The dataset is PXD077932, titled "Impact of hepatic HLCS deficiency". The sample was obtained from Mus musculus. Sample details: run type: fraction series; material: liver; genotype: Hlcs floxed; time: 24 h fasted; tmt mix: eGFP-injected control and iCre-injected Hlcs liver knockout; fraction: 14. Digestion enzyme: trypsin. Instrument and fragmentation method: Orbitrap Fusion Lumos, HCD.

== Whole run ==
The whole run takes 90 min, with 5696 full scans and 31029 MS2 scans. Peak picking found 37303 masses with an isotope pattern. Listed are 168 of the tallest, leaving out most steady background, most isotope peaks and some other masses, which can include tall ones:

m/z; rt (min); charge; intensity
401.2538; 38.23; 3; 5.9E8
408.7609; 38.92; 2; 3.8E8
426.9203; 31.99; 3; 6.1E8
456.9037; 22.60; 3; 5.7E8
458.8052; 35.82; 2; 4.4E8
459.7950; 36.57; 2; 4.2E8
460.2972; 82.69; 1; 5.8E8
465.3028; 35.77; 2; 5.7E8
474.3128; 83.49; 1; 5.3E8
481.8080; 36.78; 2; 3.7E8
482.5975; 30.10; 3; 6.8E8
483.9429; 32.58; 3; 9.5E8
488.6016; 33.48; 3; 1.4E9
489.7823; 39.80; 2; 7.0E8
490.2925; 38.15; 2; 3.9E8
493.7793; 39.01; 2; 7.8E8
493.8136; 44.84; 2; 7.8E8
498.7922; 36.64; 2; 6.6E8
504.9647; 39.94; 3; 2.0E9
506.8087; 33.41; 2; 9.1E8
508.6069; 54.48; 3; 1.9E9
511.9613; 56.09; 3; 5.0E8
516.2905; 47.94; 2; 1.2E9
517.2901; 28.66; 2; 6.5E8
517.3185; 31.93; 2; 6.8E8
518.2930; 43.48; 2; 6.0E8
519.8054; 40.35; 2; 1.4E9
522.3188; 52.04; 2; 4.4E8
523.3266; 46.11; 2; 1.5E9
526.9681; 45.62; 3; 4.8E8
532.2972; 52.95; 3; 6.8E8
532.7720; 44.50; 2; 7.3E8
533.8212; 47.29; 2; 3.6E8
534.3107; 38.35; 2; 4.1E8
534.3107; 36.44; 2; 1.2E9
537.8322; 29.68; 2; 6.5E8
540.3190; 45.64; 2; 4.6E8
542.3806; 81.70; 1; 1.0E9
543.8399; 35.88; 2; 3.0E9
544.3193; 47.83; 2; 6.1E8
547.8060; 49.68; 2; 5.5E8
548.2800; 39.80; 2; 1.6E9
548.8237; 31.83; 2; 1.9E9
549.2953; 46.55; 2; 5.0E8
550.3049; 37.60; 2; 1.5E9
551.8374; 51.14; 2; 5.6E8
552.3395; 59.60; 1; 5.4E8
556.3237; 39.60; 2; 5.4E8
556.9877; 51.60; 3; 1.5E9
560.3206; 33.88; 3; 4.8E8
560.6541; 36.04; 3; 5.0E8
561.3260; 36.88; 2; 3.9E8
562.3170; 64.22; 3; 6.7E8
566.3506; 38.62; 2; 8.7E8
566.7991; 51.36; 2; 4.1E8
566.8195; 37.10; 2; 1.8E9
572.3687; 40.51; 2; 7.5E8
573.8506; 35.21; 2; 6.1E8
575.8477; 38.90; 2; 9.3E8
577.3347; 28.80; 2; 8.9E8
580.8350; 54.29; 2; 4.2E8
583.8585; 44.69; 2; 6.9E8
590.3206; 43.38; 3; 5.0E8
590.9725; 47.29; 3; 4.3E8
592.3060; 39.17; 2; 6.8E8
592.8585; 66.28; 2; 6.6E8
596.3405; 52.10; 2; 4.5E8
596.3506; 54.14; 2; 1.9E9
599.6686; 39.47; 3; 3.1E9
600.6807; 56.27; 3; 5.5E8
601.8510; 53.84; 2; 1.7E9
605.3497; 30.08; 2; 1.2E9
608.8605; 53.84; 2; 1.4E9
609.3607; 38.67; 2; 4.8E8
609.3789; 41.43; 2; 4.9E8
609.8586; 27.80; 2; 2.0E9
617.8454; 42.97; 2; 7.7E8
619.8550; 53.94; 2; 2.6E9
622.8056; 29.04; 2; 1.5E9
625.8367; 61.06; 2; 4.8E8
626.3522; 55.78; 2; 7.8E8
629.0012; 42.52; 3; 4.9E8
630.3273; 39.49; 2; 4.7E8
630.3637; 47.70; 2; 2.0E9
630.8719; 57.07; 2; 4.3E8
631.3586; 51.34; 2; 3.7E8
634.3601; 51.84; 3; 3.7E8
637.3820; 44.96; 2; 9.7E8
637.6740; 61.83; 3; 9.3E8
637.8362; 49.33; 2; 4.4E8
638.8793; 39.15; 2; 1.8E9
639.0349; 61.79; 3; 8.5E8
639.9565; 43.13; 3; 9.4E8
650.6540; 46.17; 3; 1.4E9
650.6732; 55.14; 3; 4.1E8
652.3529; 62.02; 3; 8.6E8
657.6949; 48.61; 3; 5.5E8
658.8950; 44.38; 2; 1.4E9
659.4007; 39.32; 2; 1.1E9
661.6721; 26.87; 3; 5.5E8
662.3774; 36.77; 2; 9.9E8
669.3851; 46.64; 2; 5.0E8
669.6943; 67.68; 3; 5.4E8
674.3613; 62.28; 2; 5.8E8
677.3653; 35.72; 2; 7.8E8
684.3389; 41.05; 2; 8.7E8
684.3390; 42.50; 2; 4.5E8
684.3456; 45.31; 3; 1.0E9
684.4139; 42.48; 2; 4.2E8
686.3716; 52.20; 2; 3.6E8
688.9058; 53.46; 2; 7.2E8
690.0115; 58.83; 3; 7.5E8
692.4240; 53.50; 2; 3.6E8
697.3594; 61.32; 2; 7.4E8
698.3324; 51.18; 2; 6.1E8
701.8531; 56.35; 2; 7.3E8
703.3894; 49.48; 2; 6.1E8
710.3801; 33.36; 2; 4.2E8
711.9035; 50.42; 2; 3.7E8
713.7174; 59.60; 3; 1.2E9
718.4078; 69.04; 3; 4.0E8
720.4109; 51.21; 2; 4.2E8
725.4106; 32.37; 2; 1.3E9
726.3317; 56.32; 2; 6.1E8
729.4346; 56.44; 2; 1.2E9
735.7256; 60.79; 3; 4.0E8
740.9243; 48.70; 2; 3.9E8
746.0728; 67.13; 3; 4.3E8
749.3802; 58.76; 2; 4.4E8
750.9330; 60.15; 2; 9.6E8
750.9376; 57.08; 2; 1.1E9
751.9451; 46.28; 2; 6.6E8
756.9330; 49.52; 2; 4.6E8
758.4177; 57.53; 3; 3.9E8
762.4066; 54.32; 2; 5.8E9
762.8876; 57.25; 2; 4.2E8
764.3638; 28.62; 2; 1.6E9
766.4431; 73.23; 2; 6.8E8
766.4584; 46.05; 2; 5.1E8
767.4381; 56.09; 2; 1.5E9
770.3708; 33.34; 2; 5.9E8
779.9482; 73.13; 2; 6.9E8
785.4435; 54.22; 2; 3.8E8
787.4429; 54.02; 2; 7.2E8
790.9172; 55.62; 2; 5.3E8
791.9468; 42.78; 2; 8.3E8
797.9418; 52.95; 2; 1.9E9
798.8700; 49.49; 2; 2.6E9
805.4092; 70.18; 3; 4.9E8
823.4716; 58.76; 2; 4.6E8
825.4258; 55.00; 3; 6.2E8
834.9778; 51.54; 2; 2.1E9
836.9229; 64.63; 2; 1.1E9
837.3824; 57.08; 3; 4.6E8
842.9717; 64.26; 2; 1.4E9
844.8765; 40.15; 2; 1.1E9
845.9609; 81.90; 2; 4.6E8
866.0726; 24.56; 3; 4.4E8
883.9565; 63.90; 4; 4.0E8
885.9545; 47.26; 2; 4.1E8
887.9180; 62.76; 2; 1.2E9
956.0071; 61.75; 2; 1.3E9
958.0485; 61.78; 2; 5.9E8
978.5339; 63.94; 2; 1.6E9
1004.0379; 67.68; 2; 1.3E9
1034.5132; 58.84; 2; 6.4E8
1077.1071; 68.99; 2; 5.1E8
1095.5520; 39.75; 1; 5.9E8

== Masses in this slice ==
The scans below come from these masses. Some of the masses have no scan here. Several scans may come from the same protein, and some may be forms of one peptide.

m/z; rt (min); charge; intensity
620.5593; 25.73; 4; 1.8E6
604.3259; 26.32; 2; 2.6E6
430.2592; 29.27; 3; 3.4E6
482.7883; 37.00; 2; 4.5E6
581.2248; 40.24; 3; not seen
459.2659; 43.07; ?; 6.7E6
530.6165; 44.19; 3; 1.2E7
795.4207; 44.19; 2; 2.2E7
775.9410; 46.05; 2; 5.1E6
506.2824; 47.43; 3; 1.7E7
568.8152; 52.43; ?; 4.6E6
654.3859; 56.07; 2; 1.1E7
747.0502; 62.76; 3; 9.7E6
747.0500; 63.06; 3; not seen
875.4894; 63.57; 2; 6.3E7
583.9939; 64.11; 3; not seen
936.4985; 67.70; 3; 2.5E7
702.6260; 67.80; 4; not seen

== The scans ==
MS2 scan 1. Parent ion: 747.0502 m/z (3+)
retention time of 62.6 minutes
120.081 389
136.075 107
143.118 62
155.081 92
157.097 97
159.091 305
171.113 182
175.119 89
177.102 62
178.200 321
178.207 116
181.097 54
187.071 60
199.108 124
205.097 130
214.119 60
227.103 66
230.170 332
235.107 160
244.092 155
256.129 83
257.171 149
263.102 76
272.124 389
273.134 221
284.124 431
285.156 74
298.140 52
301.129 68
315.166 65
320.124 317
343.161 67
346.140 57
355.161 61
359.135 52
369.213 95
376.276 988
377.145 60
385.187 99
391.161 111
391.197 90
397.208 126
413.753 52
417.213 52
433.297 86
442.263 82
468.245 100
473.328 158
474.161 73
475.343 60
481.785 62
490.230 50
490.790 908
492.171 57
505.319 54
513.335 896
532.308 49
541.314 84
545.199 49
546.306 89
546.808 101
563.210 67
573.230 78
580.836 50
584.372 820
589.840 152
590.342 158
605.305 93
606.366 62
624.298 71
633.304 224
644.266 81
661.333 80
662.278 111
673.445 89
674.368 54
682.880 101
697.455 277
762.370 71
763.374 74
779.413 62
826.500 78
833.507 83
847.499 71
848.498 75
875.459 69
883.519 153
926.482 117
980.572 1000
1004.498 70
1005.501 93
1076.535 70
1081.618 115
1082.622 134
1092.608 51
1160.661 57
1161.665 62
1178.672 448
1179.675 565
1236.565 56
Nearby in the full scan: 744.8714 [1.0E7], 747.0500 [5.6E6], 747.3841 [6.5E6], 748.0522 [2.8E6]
Candidate: VGDFGDAVNWPTPGEIAHK(tmt) (confidence 0.99)
Protein: La-related protein 1 (Larp1, Q6ZQ58)
Marked peaks:
mz,ion
120.081,imm. F
143.118,AV-CO internal
155.081,PG internal
157.097,b2
159.091,imm. W
171.113,AV internal
177.102,FG-CO internal
181.097,PT-H2O internal
187.071,DA internal
199.108,PT internal
205.097,FG internal
214.119,VN internal
230.170,cleaved tag
235.107,DF-CO internal
244.092,GDA internal
256.129,TPG internal
257.171,y2++
263.102,DF internal
272.124,b3
273.134,NW-CO internal
284.124,PGE internal
285.156,AVN internal
301.129,NW internal
320.124,GDF internal
343.161,GDAV internal
376.276,y1
377.145,GDFG internal
385.187,WPT internal
391.161,FGDA internal
397.208,PGEI internal
413.753,y5++
442.263,y6++
468.245,PGEIA internal
481.785,y7-H2O++
490.790,y7++
513.335,y2
532.308,y8-H2O++
541.314,y8++
573.230,b6-H2O
580.836,y9-H2O++
584.372,y3
589.840,y9++
590.342,y9++ isotope
605.305,PGEIAH internal
644.266,b7-H2O
662.278,b7
674.368,y10-NH3++
682.880,y10++
697.455,y4
826.500,y5
883.519,y6
980.572,y7
1081.618,y8
1082.622,y8 isotope
1160.661,y9-H2O
1161.665,y9-H2O isotope
1178.672,y9
1179.675,y9 isotope

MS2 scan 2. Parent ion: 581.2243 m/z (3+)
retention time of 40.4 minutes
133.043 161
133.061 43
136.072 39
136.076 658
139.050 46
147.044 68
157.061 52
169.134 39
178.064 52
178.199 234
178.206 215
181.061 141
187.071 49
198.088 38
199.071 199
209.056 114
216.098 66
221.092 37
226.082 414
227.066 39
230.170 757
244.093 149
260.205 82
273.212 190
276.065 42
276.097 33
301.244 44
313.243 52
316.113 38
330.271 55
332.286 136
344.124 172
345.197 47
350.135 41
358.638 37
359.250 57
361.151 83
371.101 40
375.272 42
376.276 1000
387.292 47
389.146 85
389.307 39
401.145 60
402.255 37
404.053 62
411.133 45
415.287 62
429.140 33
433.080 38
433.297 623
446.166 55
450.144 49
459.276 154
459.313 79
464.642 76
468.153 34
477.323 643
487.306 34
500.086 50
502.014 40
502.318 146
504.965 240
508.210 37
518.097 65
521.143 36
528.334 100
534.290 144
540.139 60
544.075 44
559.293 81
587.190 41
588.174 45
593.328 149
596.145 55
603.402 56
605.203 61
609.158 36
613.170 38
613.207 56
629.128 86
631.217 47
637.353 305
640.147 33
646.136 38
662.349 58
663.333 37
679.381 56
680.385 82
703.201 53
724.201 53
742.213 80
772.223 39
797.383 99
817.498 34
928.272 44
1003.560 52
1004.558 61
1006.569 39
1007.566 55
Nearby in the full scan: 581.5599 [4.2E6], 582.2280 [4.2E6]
Candidate: no reliable match

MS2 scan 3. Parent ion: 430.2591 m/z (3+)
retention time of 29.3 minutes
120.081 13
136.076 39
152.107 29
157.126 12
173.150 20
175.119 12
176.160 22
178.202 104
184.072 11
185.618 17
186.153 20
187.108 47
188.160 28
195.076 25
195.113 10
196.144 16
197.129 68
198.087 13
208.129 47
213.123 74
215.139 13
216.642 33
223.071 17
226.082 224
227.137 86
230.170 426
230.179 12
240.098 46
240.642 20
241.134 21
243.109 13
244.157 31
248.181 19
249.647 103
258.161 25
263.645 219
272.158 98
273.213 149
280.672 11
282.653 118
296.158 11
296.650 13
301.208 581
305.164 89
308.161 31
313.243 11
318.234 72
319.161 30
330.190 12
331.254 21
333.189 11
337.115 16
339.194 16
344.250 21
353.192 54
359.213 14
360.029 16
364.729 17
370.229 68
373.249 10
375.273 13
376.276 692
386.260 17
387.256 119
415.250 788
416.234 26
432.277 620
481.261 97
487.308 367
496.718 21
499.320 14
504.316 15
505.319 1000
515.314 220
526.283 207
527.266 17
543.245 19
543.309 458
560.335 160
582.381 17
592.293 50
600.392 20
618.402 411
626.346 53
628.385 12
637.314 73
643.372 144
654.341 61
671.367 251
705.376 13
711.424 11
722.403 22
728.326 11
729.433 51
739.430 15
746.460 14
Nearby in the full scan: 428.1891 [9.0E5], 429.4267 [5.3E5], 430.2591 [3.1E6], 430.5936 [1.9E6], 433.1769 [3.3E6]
Candidate: (tmt)-ANQQLEK(tmt) (confidence 0.98)
Protein: Ras GTPase-activating-like protein IQGAP2 (Iqgap2, Q3UQ44) (or a close relative)
Marked peaks:
mz,ion
230.170,cleaved tag
243.109,NQ internal
244.157,y2-H2O++
273.213,a1
301.208,b1
330.190,y6+++
364.729,y4-H2O++
376.276,y1
387.256,a2
415.250,b2
487.308,y2-H2O
505.319,y2
515.314,a3
526.283,b3-NH3
543.309,b3
600.392,y3-H2O
618.402,y3
643.372,a4
654.341,b4-NH3
671.367,b4
729.433,y4-NH3
746.460,y4

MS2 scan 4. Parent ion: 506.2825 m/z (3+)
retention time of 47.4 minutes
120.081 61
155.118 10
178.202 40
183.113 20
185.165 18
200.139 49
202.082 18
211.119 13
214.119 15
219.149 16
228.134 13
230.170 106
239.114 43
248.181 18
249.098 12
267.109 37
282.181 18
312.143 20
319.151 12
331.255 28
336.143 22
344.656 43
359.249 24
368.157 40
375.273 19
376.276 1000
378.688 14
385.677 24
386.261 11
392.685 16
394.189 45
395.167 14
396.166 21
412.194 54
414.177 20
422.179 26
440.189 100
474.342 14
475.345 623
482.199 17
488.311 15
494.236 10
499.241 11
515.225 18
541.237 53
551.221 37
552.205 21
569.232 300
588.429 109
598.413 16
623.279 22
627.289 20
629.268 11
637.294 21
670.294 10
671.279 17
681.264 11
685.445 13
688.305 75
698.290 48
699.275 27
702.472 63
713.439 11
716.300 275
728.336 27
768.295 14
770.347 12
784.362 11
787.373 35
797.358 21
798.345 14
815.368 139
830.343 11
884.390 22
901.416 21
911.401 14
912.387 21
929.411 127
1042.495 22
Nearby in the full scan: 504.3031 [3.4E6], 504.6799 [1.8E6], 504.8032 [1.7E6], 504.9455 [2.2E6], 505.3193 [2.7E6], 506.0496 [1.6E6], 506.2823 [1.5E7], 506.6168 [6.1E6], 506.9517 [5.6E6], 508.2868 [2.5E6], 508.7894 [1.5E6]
Candidate: SNTHEFVNLVK(tmt) (confidence 0.99)
Protein: Vacuolar protein sorting-associated protein 26A (Vps26a, P40336)
Marked peaks:
mz,ion
120.081,imm. F
200.139,NL-CO internal
202.082,b2
211.119,TH-CO internal
214.119,VN internal
228.134,NL internal
230.170,cleaved tag
239.114,TH internal
249.098,HE-H2O internal
267.109,HE internal
359.249,y1-NH3
368.157,THE internal
376.276,y1
396.166,HEF-H2O internal
412.194,a4
414.177,HEF internal
422.179,b4-H2O
440.189,b4
475.345,y2
482.199,NTHE internal
515.225,THEF internal
541.237,a5
551.221,b5-H2O
552.205,b5-NH3
569.232,b5
588.429,y3
685.445,y4-NH3
688.305,a6
698.290,b6-H2O
699.275,b6-NH3
702.472,y4
716.300,b6
787.373,a7
797.358,b7-H2O
798.345,b7-NH3
815.368,b7
901.416,a8
911.401,b8-H2O
912.387,b8-NH3
929.411,b8
1042.495,b9

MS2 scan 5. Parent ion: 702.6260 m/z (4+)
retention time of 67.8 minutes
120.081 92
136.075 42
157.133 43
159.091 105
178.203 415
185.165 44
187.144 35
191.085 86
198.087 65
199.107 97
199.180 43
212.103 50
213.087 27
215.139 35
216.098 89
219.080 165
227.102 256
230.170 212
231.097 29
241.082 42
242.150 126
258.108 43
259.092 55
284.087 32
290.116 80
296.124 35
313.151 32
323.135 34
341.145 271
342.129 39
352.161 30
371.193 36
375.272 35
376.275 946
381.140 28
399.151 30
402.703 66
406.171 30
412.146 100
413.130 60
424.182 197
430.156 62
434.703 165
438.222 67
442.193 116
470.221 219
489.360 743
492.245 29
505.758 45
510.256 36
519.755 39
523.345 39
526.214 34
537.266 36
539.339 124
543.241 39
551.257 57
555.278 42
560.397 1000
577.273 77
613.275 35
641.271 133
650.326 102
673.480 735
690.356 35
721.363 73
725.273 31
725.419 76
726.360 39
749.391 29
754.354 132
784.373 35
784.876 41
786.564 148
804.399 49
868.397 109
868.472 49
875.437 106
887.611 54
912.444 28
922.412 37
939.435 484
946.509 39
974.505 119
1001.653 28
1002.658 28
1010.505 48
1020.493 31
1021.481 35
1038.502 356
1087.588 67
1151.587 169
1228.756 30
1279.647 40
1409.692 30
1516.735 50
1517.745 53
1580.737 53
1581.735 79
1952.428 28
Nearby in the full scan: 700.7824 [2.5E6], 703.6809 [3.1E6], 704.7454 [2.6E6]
Candidate: M(ox)AAVDHINAVLQEGDPENTLLALK(tmt) (confidence 0.99)
Protein: Ras GTPase-activating-like protein IQGAP2 (Iqgap2, Q3UQ44)
Marked peaks:
mz,ion
187.144,TL-CO internal
191.085,a2
198.087,NT-H2O internal
199.107,PE-CO internal
213.087,DP internal
215.139,TL internal
216.098,NT internal
219.080,b2
227.102,PE internal
230.170,cleaved tag
242.150,LQ internal
258.108,QE internal
290.116,b3
323.135,PEN-H2O internal
341.145,PEN internal
342.129,DPE internal
352.161,VDH internal
371.193,LQE internal
376.275,y1
399.151,EGDP internal
430.156,QEGD internal
434.703,b8++
442.193,PENT internal
470.221,b9++
489.360,y2
519.755,b10++
555.278,PENTL internal
560.397,y3
577.273,b6-CH4SO
613.275,a6
641.271,b6
673.480,y4
690.356,b7-CH4SO
726.360,a7
754.354,b7
786.564,y5
804.399,b8-CH4SO
868.397,b8
875.437,b9-CH4SO
887.611,y6
922.412,b9-NH3
939.435,b9
974.505,b10-CH4SO
1001.653,y7
1002.658,y7 isotope
1010.505,a10
1020.493,b10-H2O
1021.481,b10-NH3
1038.502,b10
1087.588,b11-CH4SO
1151.587,b11
1279.647,b12
1516.735,b15-CH4SO
1517.745,b15-CH4SO isotope
1580.737,b15
1581.735,b15 isotope

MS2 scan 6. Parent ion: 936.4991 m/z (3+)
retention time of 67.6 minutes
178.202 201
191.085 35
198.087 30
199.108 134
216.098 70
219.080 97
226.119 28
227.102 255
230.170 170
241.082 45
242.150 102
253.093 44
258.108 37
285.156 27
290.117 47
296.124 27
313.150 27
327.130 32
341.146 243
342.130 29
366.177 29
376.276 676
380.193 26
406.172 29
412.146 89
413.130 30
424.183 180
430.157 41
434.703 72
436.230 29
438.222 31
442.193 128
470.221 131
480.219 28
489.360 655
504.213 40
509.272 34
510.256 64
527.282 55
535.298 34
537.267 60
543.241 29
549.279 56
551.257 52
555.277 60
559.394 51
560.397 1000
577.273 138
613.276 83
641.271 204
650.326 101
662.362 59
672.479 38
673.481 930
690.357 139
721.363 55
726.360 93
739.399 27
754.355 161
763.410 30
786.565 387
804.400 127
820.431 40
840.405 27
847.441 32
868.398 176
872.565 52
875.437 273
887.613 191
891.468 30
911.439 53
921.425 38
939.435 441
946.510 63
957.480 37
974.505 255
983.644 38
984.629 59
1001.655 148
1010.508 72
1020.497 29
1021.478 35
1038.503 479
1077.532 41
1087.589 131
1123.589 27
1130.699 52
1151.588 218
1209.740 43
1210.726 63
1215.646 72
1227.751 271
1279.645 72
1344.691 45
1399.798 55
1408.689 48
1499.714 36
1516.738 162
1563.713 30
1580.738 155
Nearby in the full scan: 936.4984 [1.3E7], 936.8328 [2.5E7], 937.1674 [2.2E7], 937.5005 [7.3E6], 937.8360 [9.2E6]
The same neutral mass as scan 5, in a different charge state and at about the same time. The peaks in common include scan 5's b15, y1, y2, y3, y4, y5, y6 and y7.
Candidate: M(ox)AAVDHINAVLQEGDPENTLLALK(tmt) (confidence 0.99)
Protein: Ras GTPase-activating-like protein IQGAP2 (Iqgap2, Q3UQ44)
Marked peaks:
mz,ion
191.085,a2
198.087,NT-H2O internal
199.108,PE-CO internal
216.098,NT internal
219.080,b2
226.119,b3-CH4SO
227.102,PE internal
230.170,cleaved tag
242.150,LQ internal
253.093,DH internal
258.108,QE internal
285.156,NAV internal
290.117,b3
341.146,PEN internal
342.130,DPE internal
366.177,DHI internal
376.276,y1
430.157,QEGD internal
434.703,b8++
436.230,HINA internal
442.193,PENT internal
470.221,b9++
480.219,DHIN internal
489.360,y2
504.213,b5
555.277,PENTL internal
560.397,y3
577.273,b6-CH4SO
613.276,a6
641.271,b6
673.481,y4
690.357,b7-CH4SO
726.360,a7
754.355,b7
786.565,y5
804.400,b8-CH4SO
840.405,a8
868.398,b8
875.437,b9-CH4SO
887.613,y6
911.439,a9
921.425,b9-H2O
939.435,b9
974.505,b10-CH4SO
983.644,y7-H2O
984.629,y7-NH3
1001.655,y7
1010.508,a10
1020.497,b10-H2O
1021.478,b10-NH3
1038.503,b10
1087.589,b11-CH4SO
1123.589,a11
1130.699,y8
1151.588,b11
1209.740,y9-H2O
1210.726,y9-NH3
1215.646,b12-CH4SO
1227.751,y9
1279.645,b12
1344.691,b13-CH4SO
1399.798,y11
1408.689,b13
1516.738,b15-CH4SO
1563.713,b15-NH3
1580.738,b15

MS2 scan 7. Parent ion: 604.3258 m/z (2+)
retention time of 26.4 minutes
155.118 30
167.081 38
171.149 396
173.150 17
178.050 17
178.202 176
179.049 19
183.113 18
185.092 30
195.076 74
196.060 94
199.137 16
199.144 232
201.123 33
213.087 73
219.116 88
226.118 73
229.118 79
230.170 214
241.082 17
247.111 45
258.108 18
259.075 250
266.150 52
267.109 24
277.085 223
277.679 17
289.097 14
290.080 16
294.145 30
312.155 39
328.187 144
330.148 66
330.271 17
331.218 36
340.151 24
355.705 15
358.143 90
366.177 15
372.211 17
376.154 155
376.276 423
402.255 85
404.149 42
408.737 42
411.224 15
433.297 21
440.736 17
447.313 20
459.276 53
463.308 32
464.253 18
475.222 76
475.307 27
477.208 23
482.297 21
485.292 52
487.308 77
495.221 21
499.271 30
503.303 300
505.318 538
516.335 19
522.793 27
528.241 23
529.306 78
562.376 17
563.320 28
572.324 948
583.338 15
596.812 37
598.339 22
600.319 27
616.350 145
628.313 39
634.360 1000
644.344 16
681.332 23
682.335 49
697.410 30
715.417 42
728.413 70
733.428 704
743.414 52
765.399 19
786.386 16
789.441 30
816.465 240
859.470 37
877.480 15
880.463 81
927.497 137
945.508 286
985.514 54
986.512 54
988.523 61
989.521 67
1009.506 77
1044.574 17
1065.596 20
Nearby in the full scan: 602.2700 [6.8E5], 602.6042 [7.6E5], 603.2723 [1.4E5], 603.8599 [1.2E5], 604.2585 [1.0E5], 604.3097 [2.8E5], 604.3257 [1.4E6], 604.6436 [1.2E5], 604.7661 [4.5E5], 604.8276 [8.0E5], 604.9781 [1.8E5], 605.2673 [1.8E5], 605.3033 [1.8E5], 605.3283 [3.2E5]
Candidate: VVEM(ox)VEEK(tmt) (confidence 0.99)
Protein: La-related protein 1 (Larp1, Q6ZQ58)
Marked peaks:
mz,ion
171.149,a2
199.144,b2
201.123,VE-CO internal
219.116,M(ox)V-CO internal
229.118,VE internal
230.170,cleaved tag
247.111,M(ox)V internal
259.075,EM(ox)-H2O internal
277.085,EM(ox) internal
328.187,b3
358.143,VEM(ox)-H2O internal
376.154,VEM(ox) internal
376.276,y1
408.737,y5-CH4SO++
411.224,b4-CH4SO
440.736,y5++
475.222,b4
487.308,y2-H2O
505.318,y2
572.324,precursor-CH4SO++
616.350,y3-H2O
634.360,y3
715.417,y4-H2O
733.428,y4
816.465,y5-CH4SO
880.463,y5
945.508,y6-CH4SO
1009.506,y6
1044.574,y7-CH4SO

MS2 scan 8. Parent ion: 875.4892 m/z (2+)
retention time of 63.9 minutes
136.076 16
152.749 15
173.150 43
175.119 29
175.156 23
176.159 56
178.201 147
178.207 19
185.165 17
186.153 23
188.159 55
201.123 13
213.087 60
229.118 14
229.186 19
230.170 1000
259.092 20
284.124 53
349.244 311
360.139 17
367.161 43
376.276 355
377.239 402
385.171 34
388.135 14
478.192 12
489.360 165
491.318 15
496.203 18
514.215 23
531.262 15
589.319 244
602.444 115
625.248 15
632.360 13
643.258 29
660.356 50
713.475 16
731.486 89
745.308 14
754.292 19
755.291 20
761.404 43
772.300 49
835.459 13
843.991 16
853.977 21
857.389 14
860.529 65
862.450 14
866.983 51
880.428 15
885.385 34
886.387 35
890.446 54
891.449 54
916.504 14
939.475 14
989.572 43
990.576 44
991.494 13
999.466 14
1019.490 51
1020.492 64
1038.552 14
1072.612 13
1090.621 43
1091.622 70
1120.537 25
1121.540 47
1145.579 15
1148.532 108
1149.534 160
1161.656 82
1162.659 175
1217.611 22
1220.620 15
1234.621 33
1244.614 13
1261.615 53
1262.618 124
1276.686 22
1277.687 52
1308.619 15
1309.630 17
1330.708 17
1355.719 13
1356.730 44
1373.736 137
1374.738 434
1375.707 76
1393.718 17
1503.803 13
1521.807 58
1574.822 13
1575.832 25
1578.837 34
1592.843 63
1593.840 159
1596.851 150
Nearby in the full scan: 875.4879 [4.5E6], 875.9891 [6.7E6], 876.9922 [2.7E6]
Candidate: (tmt)-FPDATEEELLK(tmt) (confidence 0.99)
Protein: Ras GTPase-activating-like protein IQGAP2 (Iqgap2, Q3UQ44)
Marked peaks:
mz,ion
230.170,cleaved tag
284.124,PDA internal
349.244,a1
360.139,TEE internal
376.276,y1
377.239,b1
385.171,PDAT internal
388.135,EEE internal
489.360,y2
514.215,PDATE internal
589.319,b3
602.444,y3
632.360,a4
643.258,PDATEE internal
660.356,b4
713.475,y4-H2O
731.486,y4
761.404,b5
860.529,y5
862.450,a6
866.983,precursor-NH3++
890.446,b6
891.449,b6 isotope
989.572,y6
990.576,y6 isotope
991.494,a7
1019.490,b7
1020.492,b7 isotope
1072.612,y7-H2O
1090.621,y7
1120.537,a8
1148.532,b8
1161.656,y8
1261.615,b9
1276.686,y9
1355.719,y10-H2O
1373.736,y10

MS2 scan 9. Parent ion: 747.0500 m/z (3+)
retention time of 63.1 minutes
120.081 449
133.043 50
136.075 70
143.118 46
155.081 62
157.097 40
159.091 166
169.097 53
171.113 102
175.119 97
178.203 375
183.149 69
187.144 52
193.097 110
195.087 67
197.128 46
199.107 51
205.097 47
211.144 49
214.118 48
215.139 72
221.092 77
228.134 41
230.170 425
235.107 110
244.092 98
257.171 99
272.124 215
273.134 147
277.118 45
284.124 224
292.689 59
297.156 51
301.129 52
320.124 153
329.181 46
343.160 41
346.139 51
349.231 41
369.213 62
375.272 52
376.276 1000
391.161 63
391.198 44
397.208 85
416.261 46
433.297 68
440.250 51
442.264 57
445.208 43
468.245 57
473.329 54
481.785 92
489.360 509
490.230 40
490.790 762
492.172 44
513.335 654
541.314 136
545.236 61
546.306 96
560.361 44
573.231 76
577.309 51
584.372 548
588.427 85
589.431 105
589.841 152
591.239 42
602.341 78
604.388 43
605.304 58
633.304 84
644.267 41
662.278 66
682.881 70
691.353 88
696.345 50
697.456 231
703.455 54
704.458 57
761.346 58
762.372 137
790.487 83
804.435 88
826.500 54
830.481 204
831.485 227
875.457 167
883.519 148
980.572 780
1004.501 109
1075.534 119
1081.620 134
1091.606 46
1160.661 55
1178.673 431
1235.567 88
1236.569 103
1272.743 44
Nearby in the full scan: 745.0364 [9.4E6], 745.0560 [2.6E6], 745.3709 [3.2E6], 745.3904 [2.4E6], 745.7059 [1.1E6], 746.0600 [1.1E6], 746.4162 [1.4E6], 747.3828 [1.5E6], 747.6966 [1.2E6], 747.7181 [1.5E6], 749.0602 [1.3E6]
Same precursor as scan 1 and at about the same time. Shared peaks include scan 1's y6++, y7, y7++, y8, y8++, y9, y9++ and y10++.
Candidate: VGDFGDAVNWPTPGEIAHK(tmt) (confidence 0.99)
Protein: La-related protein 1 (Larp1, Q6ZQ58)
Marked peaks:
mz,ion
120.081,imm. F
143.118,AV-CO internal
155.081,PG internal
157.097,b2
159.091,imm. W
171.113,AV internal
199.107,PT internal
205.097,FG internal
214.118,VN internal
230.170,cleaved tag
244.092,GDA internal
257.171,y2++
272.124,b3
273.134,NW-CO internal
284.124,PGE internal
292.689,y3++
301.129,NW internal
320.124,GDF internal
343.160,GDAV internal
349.231,y4++
376.276,y1
391.161,FGDA internal
397.208,PGEI internal
442.264,y6++
468.245,PGEIA internal
481.785,y7-H2O++
490.790,y7++
513.335,y2
541.314,y8++
573.231,b6-H2O
584.372,y3
589.841,y9++
591.239,b6
605.304,PGEIAH internal
644.267,b7-H2O
662.278,b7
682.881,y10++
697.456,y4
761.346,b8
826.500,y5
883.519,y6
980.572,y7
1081.620,y8
1160.661,y9-H2O
1178.673,y9

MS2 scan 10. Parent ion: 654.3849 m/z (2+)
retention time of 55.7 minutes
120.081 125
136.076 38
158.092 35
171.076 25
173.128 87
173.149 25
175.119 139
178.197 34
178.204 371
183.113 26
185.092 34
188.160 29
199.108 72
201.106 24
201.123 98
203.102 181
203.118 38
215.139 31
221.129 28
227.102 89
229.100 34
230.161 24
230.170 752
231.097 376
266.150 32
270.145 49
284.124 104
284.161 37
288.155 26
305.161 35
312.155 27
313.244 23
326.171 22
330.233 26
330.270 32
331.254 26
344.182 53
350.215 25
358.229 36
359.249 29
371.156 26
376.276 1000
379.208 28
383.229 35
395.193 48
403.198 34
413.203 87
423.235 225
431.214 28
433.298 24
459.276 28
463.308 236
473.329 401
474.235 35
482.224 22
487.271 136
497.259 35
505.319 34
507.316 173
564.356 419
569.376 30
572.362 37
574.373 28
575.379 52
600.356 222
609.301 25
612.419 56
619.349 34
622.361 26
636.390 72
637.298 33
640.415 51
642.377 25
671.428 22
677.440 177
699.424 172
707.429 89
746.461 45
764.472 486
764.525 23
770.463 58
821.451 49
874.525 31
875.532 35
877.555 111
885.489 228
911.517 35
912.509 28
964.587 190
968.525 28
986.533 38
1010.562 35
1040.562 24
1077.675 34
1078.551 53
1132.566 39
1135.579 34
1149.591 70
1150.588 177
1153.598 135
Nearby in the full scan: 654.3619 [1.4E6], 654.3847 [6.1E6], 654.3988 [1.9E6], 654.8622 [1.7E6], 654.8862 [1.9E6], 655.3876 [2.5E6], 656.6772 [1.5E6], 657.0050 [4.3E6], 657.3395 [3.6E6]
Candidate: TEISLSLTSK(tmt) (confidence 0.99)
Protein: Ras GTPase-activating-like protein IQGAP2 (Iqgap2, Q3UQ44)
Marked peaks:
mz,ion
203.102,a2
230.170,cleaved tag
231.097,b2
270.145,SLS-H2O internal
288.155,SLS internal
326.171,b3-H2O
344.182,b3
359.249,y1-NH3
376.276,y1
413.203,b4-H2O
431.214,b4
463.308,y2
564.356,y3
677.440,y4
746.461,y5-H2O
764.472,y5
877.555,y6
964.587,y7
1077.675,y8

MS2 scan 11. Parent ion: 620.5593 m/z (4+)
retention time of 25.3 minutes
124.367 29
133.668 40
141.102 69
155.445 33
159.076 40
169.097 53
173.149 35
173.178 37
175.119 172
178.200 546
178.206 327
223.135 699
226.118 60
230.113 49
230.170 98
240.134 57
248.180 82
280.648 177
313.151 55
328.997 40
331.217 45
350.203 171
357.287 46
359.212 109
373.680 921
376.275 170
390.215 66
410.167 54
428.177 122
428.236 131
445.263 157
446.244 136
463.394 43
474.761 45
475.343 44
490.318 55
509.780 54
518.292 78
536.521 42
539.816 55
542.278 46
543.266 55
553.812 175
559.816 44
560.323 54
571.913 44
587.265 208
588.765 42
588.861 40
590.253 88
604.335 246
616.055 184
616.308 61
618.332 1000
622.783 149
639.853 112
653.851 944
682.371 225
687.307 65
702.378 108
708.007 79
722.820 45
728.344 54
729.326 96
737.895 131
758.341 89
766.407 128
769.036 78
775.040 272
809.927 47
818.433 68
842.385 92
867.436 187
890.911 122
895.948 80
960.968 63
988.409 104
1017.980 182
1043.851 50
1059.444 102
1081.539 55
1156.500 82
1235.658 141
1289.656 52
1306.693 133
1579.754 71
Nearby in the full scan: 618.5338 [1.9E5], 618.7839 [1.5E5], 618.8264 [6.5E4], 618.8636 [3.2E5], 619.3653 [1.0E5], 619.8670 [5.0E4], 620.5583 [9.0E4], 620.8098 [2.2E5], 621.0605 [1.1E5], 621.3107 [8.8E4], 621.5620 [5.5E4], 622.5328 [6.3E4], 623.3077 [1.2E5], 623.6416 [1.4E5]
Candidate: (tmt)-ESPRPPAAAEAPAGSDGEDGGRR (confidence 0.99)
Protein: La-related protein 1 (Larp1, Q6ZQ58)
Marked peaks:
mz,ion
141.102,PA-CO internal
169.097,PA internal
175.119,y1
223.135,y4++
226.118,PAG internal
230.170,cleaved tag
240.134,PAA internal
280.648,y5++
313.151,PAGS internal
331.217,y2
350.203,b4++
359.212,b1
373.680,y7++
390.215,b5-NH3++
428.177,PAGSD internal
428.236,b2-H2O
445.263,y4
446.244,b2
509.780,b8-NH3++
518.292,b8++
542.278,y5-H2O
543.266,y5-NH3
553.812,b9++
587.265,y12++
616.055,precursor-H2O++++
616.308,precursor-H2O++++ isotope
618.332,b10++
622.783,y13++
653.851,b11++
682.371,b4-NH3
687.307,y14++
702.378,b12++
722.820,y15++
728.344,y7-H2O
729.326,y7-NH3
737.895,b13++
758.341,y16++
766.407,b14++
769.036,b22+++
809.927,b15++
842.385,y18++
867.436,b16++
890.911,y19++
895.948,b17++
988.409,y10-NH3
1017.980,b19++
1059.444,y11-NH3
1156.500,y12-NH3
1235.658,b10
1289.656,b11-NH3
1306.693,b11

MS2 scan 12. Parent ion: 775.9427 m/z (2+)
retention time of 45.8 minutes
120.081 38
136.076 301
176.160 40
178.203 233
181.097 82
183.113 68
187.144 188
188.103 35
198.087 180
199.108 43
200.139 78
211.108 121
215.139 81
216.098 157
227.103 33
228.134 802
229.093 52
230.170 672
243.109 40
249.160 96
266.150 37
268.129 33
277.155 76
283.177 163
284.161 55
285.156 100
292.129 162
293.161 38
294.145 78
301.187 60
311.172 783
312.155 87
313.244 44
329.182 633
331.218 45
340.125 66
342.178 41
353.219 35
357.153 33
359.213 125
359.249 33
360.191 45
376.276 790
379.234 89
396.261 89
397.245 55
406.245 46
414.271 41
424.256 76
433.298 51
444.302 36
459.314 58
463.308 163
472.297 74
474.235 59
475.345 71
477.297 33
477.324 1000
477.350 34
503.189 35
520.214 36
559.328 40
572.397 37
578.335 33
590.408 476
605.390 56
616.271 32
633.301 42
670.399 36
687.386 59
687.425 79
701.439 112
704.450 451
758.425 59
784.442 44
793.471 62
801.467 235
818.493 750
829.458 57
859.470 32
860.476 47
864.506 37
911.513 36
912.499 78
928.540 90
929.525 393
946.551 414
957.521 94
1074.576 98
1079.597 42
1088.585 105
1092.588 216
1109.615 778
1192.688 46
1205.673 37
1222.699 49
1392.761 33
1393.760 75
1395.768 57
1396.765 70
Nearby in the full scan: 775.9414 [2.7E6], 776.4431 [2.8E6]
Candidate: LNTIYQNNLTK(tmt) (confidence 0.99)
Protein: Glutathione reductase, mitochondrial (Gsr, P47791)
Marked peaks:
mz,ion
136.076,imm. Y
187.144,TI-CO internal
188.103,NT-CO internal
198.087,NT-H2O internal
200.139,a2
211.108,b2-NH3
215.139,TI internal
216.098,NT internal
228.134,b2
229.093,NN internal
230.170,cleaved tag
243.109,QN internal
249.160,IY-CO internal
277.155,IY internal
292.129,YQ internal
301.187,a3
311.172,b3-H2O
312.155,b3-NH3
329.182,b3
342.178,NNL internal
357.153,QNN internal
359.249,y1-NH3
376.276,y1
424.256,b4-H2O
459.314,y2-H2O
477.324,y2
520.214,YQNN internal
572.397,y3-H2O
590.408,y3
687.425,y4-NH3
704.450,y4
801.467,y5-NH3
818.493,y5
928.540,y6-H2O
929.525,y6-NH3
946.551,y6
1092.588,y7-NH3
1109.615,y7
1205.673,y8-NH3
1222.699,y8

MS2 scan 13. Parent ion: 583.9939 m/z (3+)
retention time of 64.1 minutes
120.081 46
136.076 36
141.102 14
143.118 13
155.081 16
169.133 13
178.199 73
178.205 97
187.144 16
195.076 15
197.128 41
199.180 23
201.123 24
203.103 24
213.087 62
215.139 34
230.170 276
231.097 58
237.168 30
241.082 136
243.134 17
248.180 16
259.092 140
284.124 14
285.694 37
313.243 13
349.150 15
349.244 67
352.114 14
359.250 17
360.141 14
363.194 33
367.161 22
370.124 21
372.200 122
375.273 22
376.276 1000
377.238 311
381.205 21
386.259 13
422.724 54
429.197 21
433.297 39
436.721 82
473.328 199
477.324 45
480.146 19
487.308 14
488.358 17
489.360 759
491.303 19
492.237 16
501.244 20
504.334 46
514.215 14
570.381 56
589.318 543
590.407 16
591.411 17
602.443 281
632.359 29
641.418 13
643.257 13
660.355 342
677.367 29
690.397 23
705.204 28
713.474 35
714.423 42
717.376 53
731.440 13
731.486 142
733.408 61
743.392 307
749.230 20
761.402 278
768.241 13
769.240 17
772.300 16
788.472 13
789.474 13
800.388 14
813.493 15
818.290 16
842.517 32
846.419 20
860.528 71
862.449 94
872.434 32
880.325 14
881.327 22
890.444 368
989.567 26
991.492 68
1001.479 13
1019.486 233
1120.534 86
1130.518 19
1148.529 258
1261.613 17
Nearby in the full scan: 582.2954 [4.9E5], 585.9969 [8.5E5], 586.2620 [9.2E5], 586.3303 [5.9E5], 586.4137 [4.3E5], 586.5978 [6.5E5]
Same neutral mass as scan 8, at another charge and at about the same time. Recurring here: scan 8's b8, b9, y1, y2, y3, y4, y5 and y6.
Candidate: (tmt)-FPDATEEELLK(tmt) (confidence 0.99)
Protein: Ras GTPase-activating-like protein IQGAP2 (Iqgap2, Q3UQ44)
Marked peaks:
mz,ion
120.081,imm. F
203.103,TE-CO internal
213.087,PD internal
215.139,EL-CO internal
230.170,cleaved tag
231.097,TE internal
241.082,EE-H2O internal
243.134,EL internal
259.092,EE internal
284.124,PDA internal
349.244,a1
359.250,y1-NH3
360.141,TEE internal
376.276,y1
377.238,b1
489.360,y2
514.215,PDATE internal
589.318,b3
602.443,y3
632.359,a4
643.257,PDATEE internal
660.355,b4
713.474,y4-H2O
731.486,y4
733.408,a5
743.392,b5-H2O
761.402,b5
842.517,y5-H2O
860.528,y5
862.449,a6
872.434,b6-H2O
890.444,b6
989.567,y6
991.492,a7
1001.479,b7-H2O
1019.486,b7
1120.534,a8
1130.518,b8-H2O
1148.529,b8
1261.613,b9

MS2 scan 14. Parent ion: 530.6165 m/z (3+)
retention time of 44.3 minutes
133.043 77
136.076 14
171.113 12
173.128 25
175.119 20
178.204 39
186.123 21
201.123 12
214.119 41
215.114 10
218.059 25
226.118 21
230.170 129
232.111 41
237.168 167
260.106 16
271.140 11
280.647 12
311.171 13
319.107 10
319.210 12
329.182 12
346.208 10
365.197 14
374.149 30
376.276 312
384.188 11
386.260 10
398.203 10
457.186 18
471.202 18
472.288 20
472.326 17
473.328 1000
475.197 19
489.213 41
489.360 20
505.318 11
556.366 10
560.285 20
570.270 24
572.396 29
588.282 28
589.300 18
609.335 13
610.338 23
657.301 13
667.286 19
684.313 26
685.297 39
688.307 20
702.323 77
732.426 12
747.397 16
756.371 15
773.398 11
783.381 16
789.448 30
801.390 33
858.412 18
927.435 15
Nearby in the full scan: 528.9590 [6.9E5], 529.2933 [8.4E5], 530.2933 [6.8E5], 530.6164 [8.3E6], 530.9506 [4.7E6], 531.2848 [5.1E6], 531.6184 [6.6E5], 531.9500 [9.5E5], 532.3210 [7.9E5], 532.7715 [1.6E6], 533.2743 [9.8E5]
Candidate: LGGTC(cam)VNVGC(cam)VPK(tmt) (confidence 0.99)
Protein: Glutathione reductase, mitochondrial (Gsr, P47791)
Marked peaks:
mz,ion
133.043,imm. C(cam)
171.113,b2
186.123,VN-CO internal
214.119,VN internal
218.059,GC(cam) internal
230.170,cleaved tag
232.111,C(cam)V-CO internal
237.168,y2++
260.106,C(cam)V internal
271.140,NVG internal
311.171,b4-H2O
319.107,GTC(cam) internal
329.182,b4
374.149,C(cam)VN internal
376.276,y1
471.202,b5-H2O
473.328,y2
475.197,TC(cam)VN internal
489.213,b5
560.285,a6
570.270,b6-H2O
572.396,y3
588.282,b6
684.313,b7-H2O
685.297,b7-NH3
702.323,b7
732.426,y4
773.398,a8
783.381,b8-H2O
789.448,y5
801.390,b8
858.412,b9

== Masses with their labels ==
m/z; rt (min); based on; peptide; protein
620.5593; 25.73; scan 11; (tmt)-ESPRPPAAAEAPAGSDGEDGGRR; Larp1
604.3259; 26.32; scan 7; VVEM(ox)VEEK(tmt); Larp1
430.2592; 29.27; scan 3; (tmt)-ANQQLEK(tmt); Iqgap2 (or a close relative)
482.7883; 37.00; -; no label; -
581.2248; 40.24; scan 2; no label; -
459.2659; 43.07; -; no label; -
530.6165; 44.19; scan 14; LGGTC(cam)VNVGC(cam)VPK(tmt); Gsr
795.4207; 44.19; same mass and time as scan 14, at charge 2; LGGTC(cam)VNVGC(cam)VPK(tmt); Gsr
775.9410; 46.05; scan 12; LNTIYQNNLTK(tmt); Gsr
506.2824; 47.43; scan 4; SNTHEFVNLVK(tmt); Vps26a
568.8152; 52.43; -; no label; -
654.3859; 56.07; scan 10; TEISLSLTSK(tmt); Iqgap2
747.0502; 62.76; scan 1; VGDFGDAVNWPTPGEIAHK(tmt); Larp1
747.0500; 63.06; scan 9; VGDFGDAVNWPTPGEIAHK(tmt); Larp1
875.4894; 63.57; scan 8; (tmt)-FPDATEEELLK(tmt); Iqgap2
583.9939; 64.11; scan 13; (tmt)-FPDATEEELLK(tmt); Iqgap2
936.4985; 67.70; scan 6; M(ox)AAVDHINAVLQEGDPENTLLALK(tmt); Iqgap2
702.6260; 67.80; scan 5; M(ox)AAVDHINAVLQEGDPENTLLALK(tmt); Iqgap2

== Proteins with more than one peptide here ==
- Scans 1, 7, 9 and 11: 3 peptides of La-related protein 1 (Larp1, Q6ZQ58). These scans cover residues 67-89, 140-158 and 441-448 of its 1072 residues.
- Scans 3, 5, 6, 8, 10 and 13: 4 peptides of Ras GTPase-activating-like protein IQGAP2 (Iqgap2, Q3UQ44). These scans cover residues 304-327, 817-823, 1088-1098 and 1276-1285 of its 1575 residues. 1 of the peptides could also come from a close relative.
- Scans 12 and 14: 2 peptides of Glutathione reductase, mitochondrial (Gsr, P47791). These scans cover residues 76-88 and 132-142 of its 500 residues.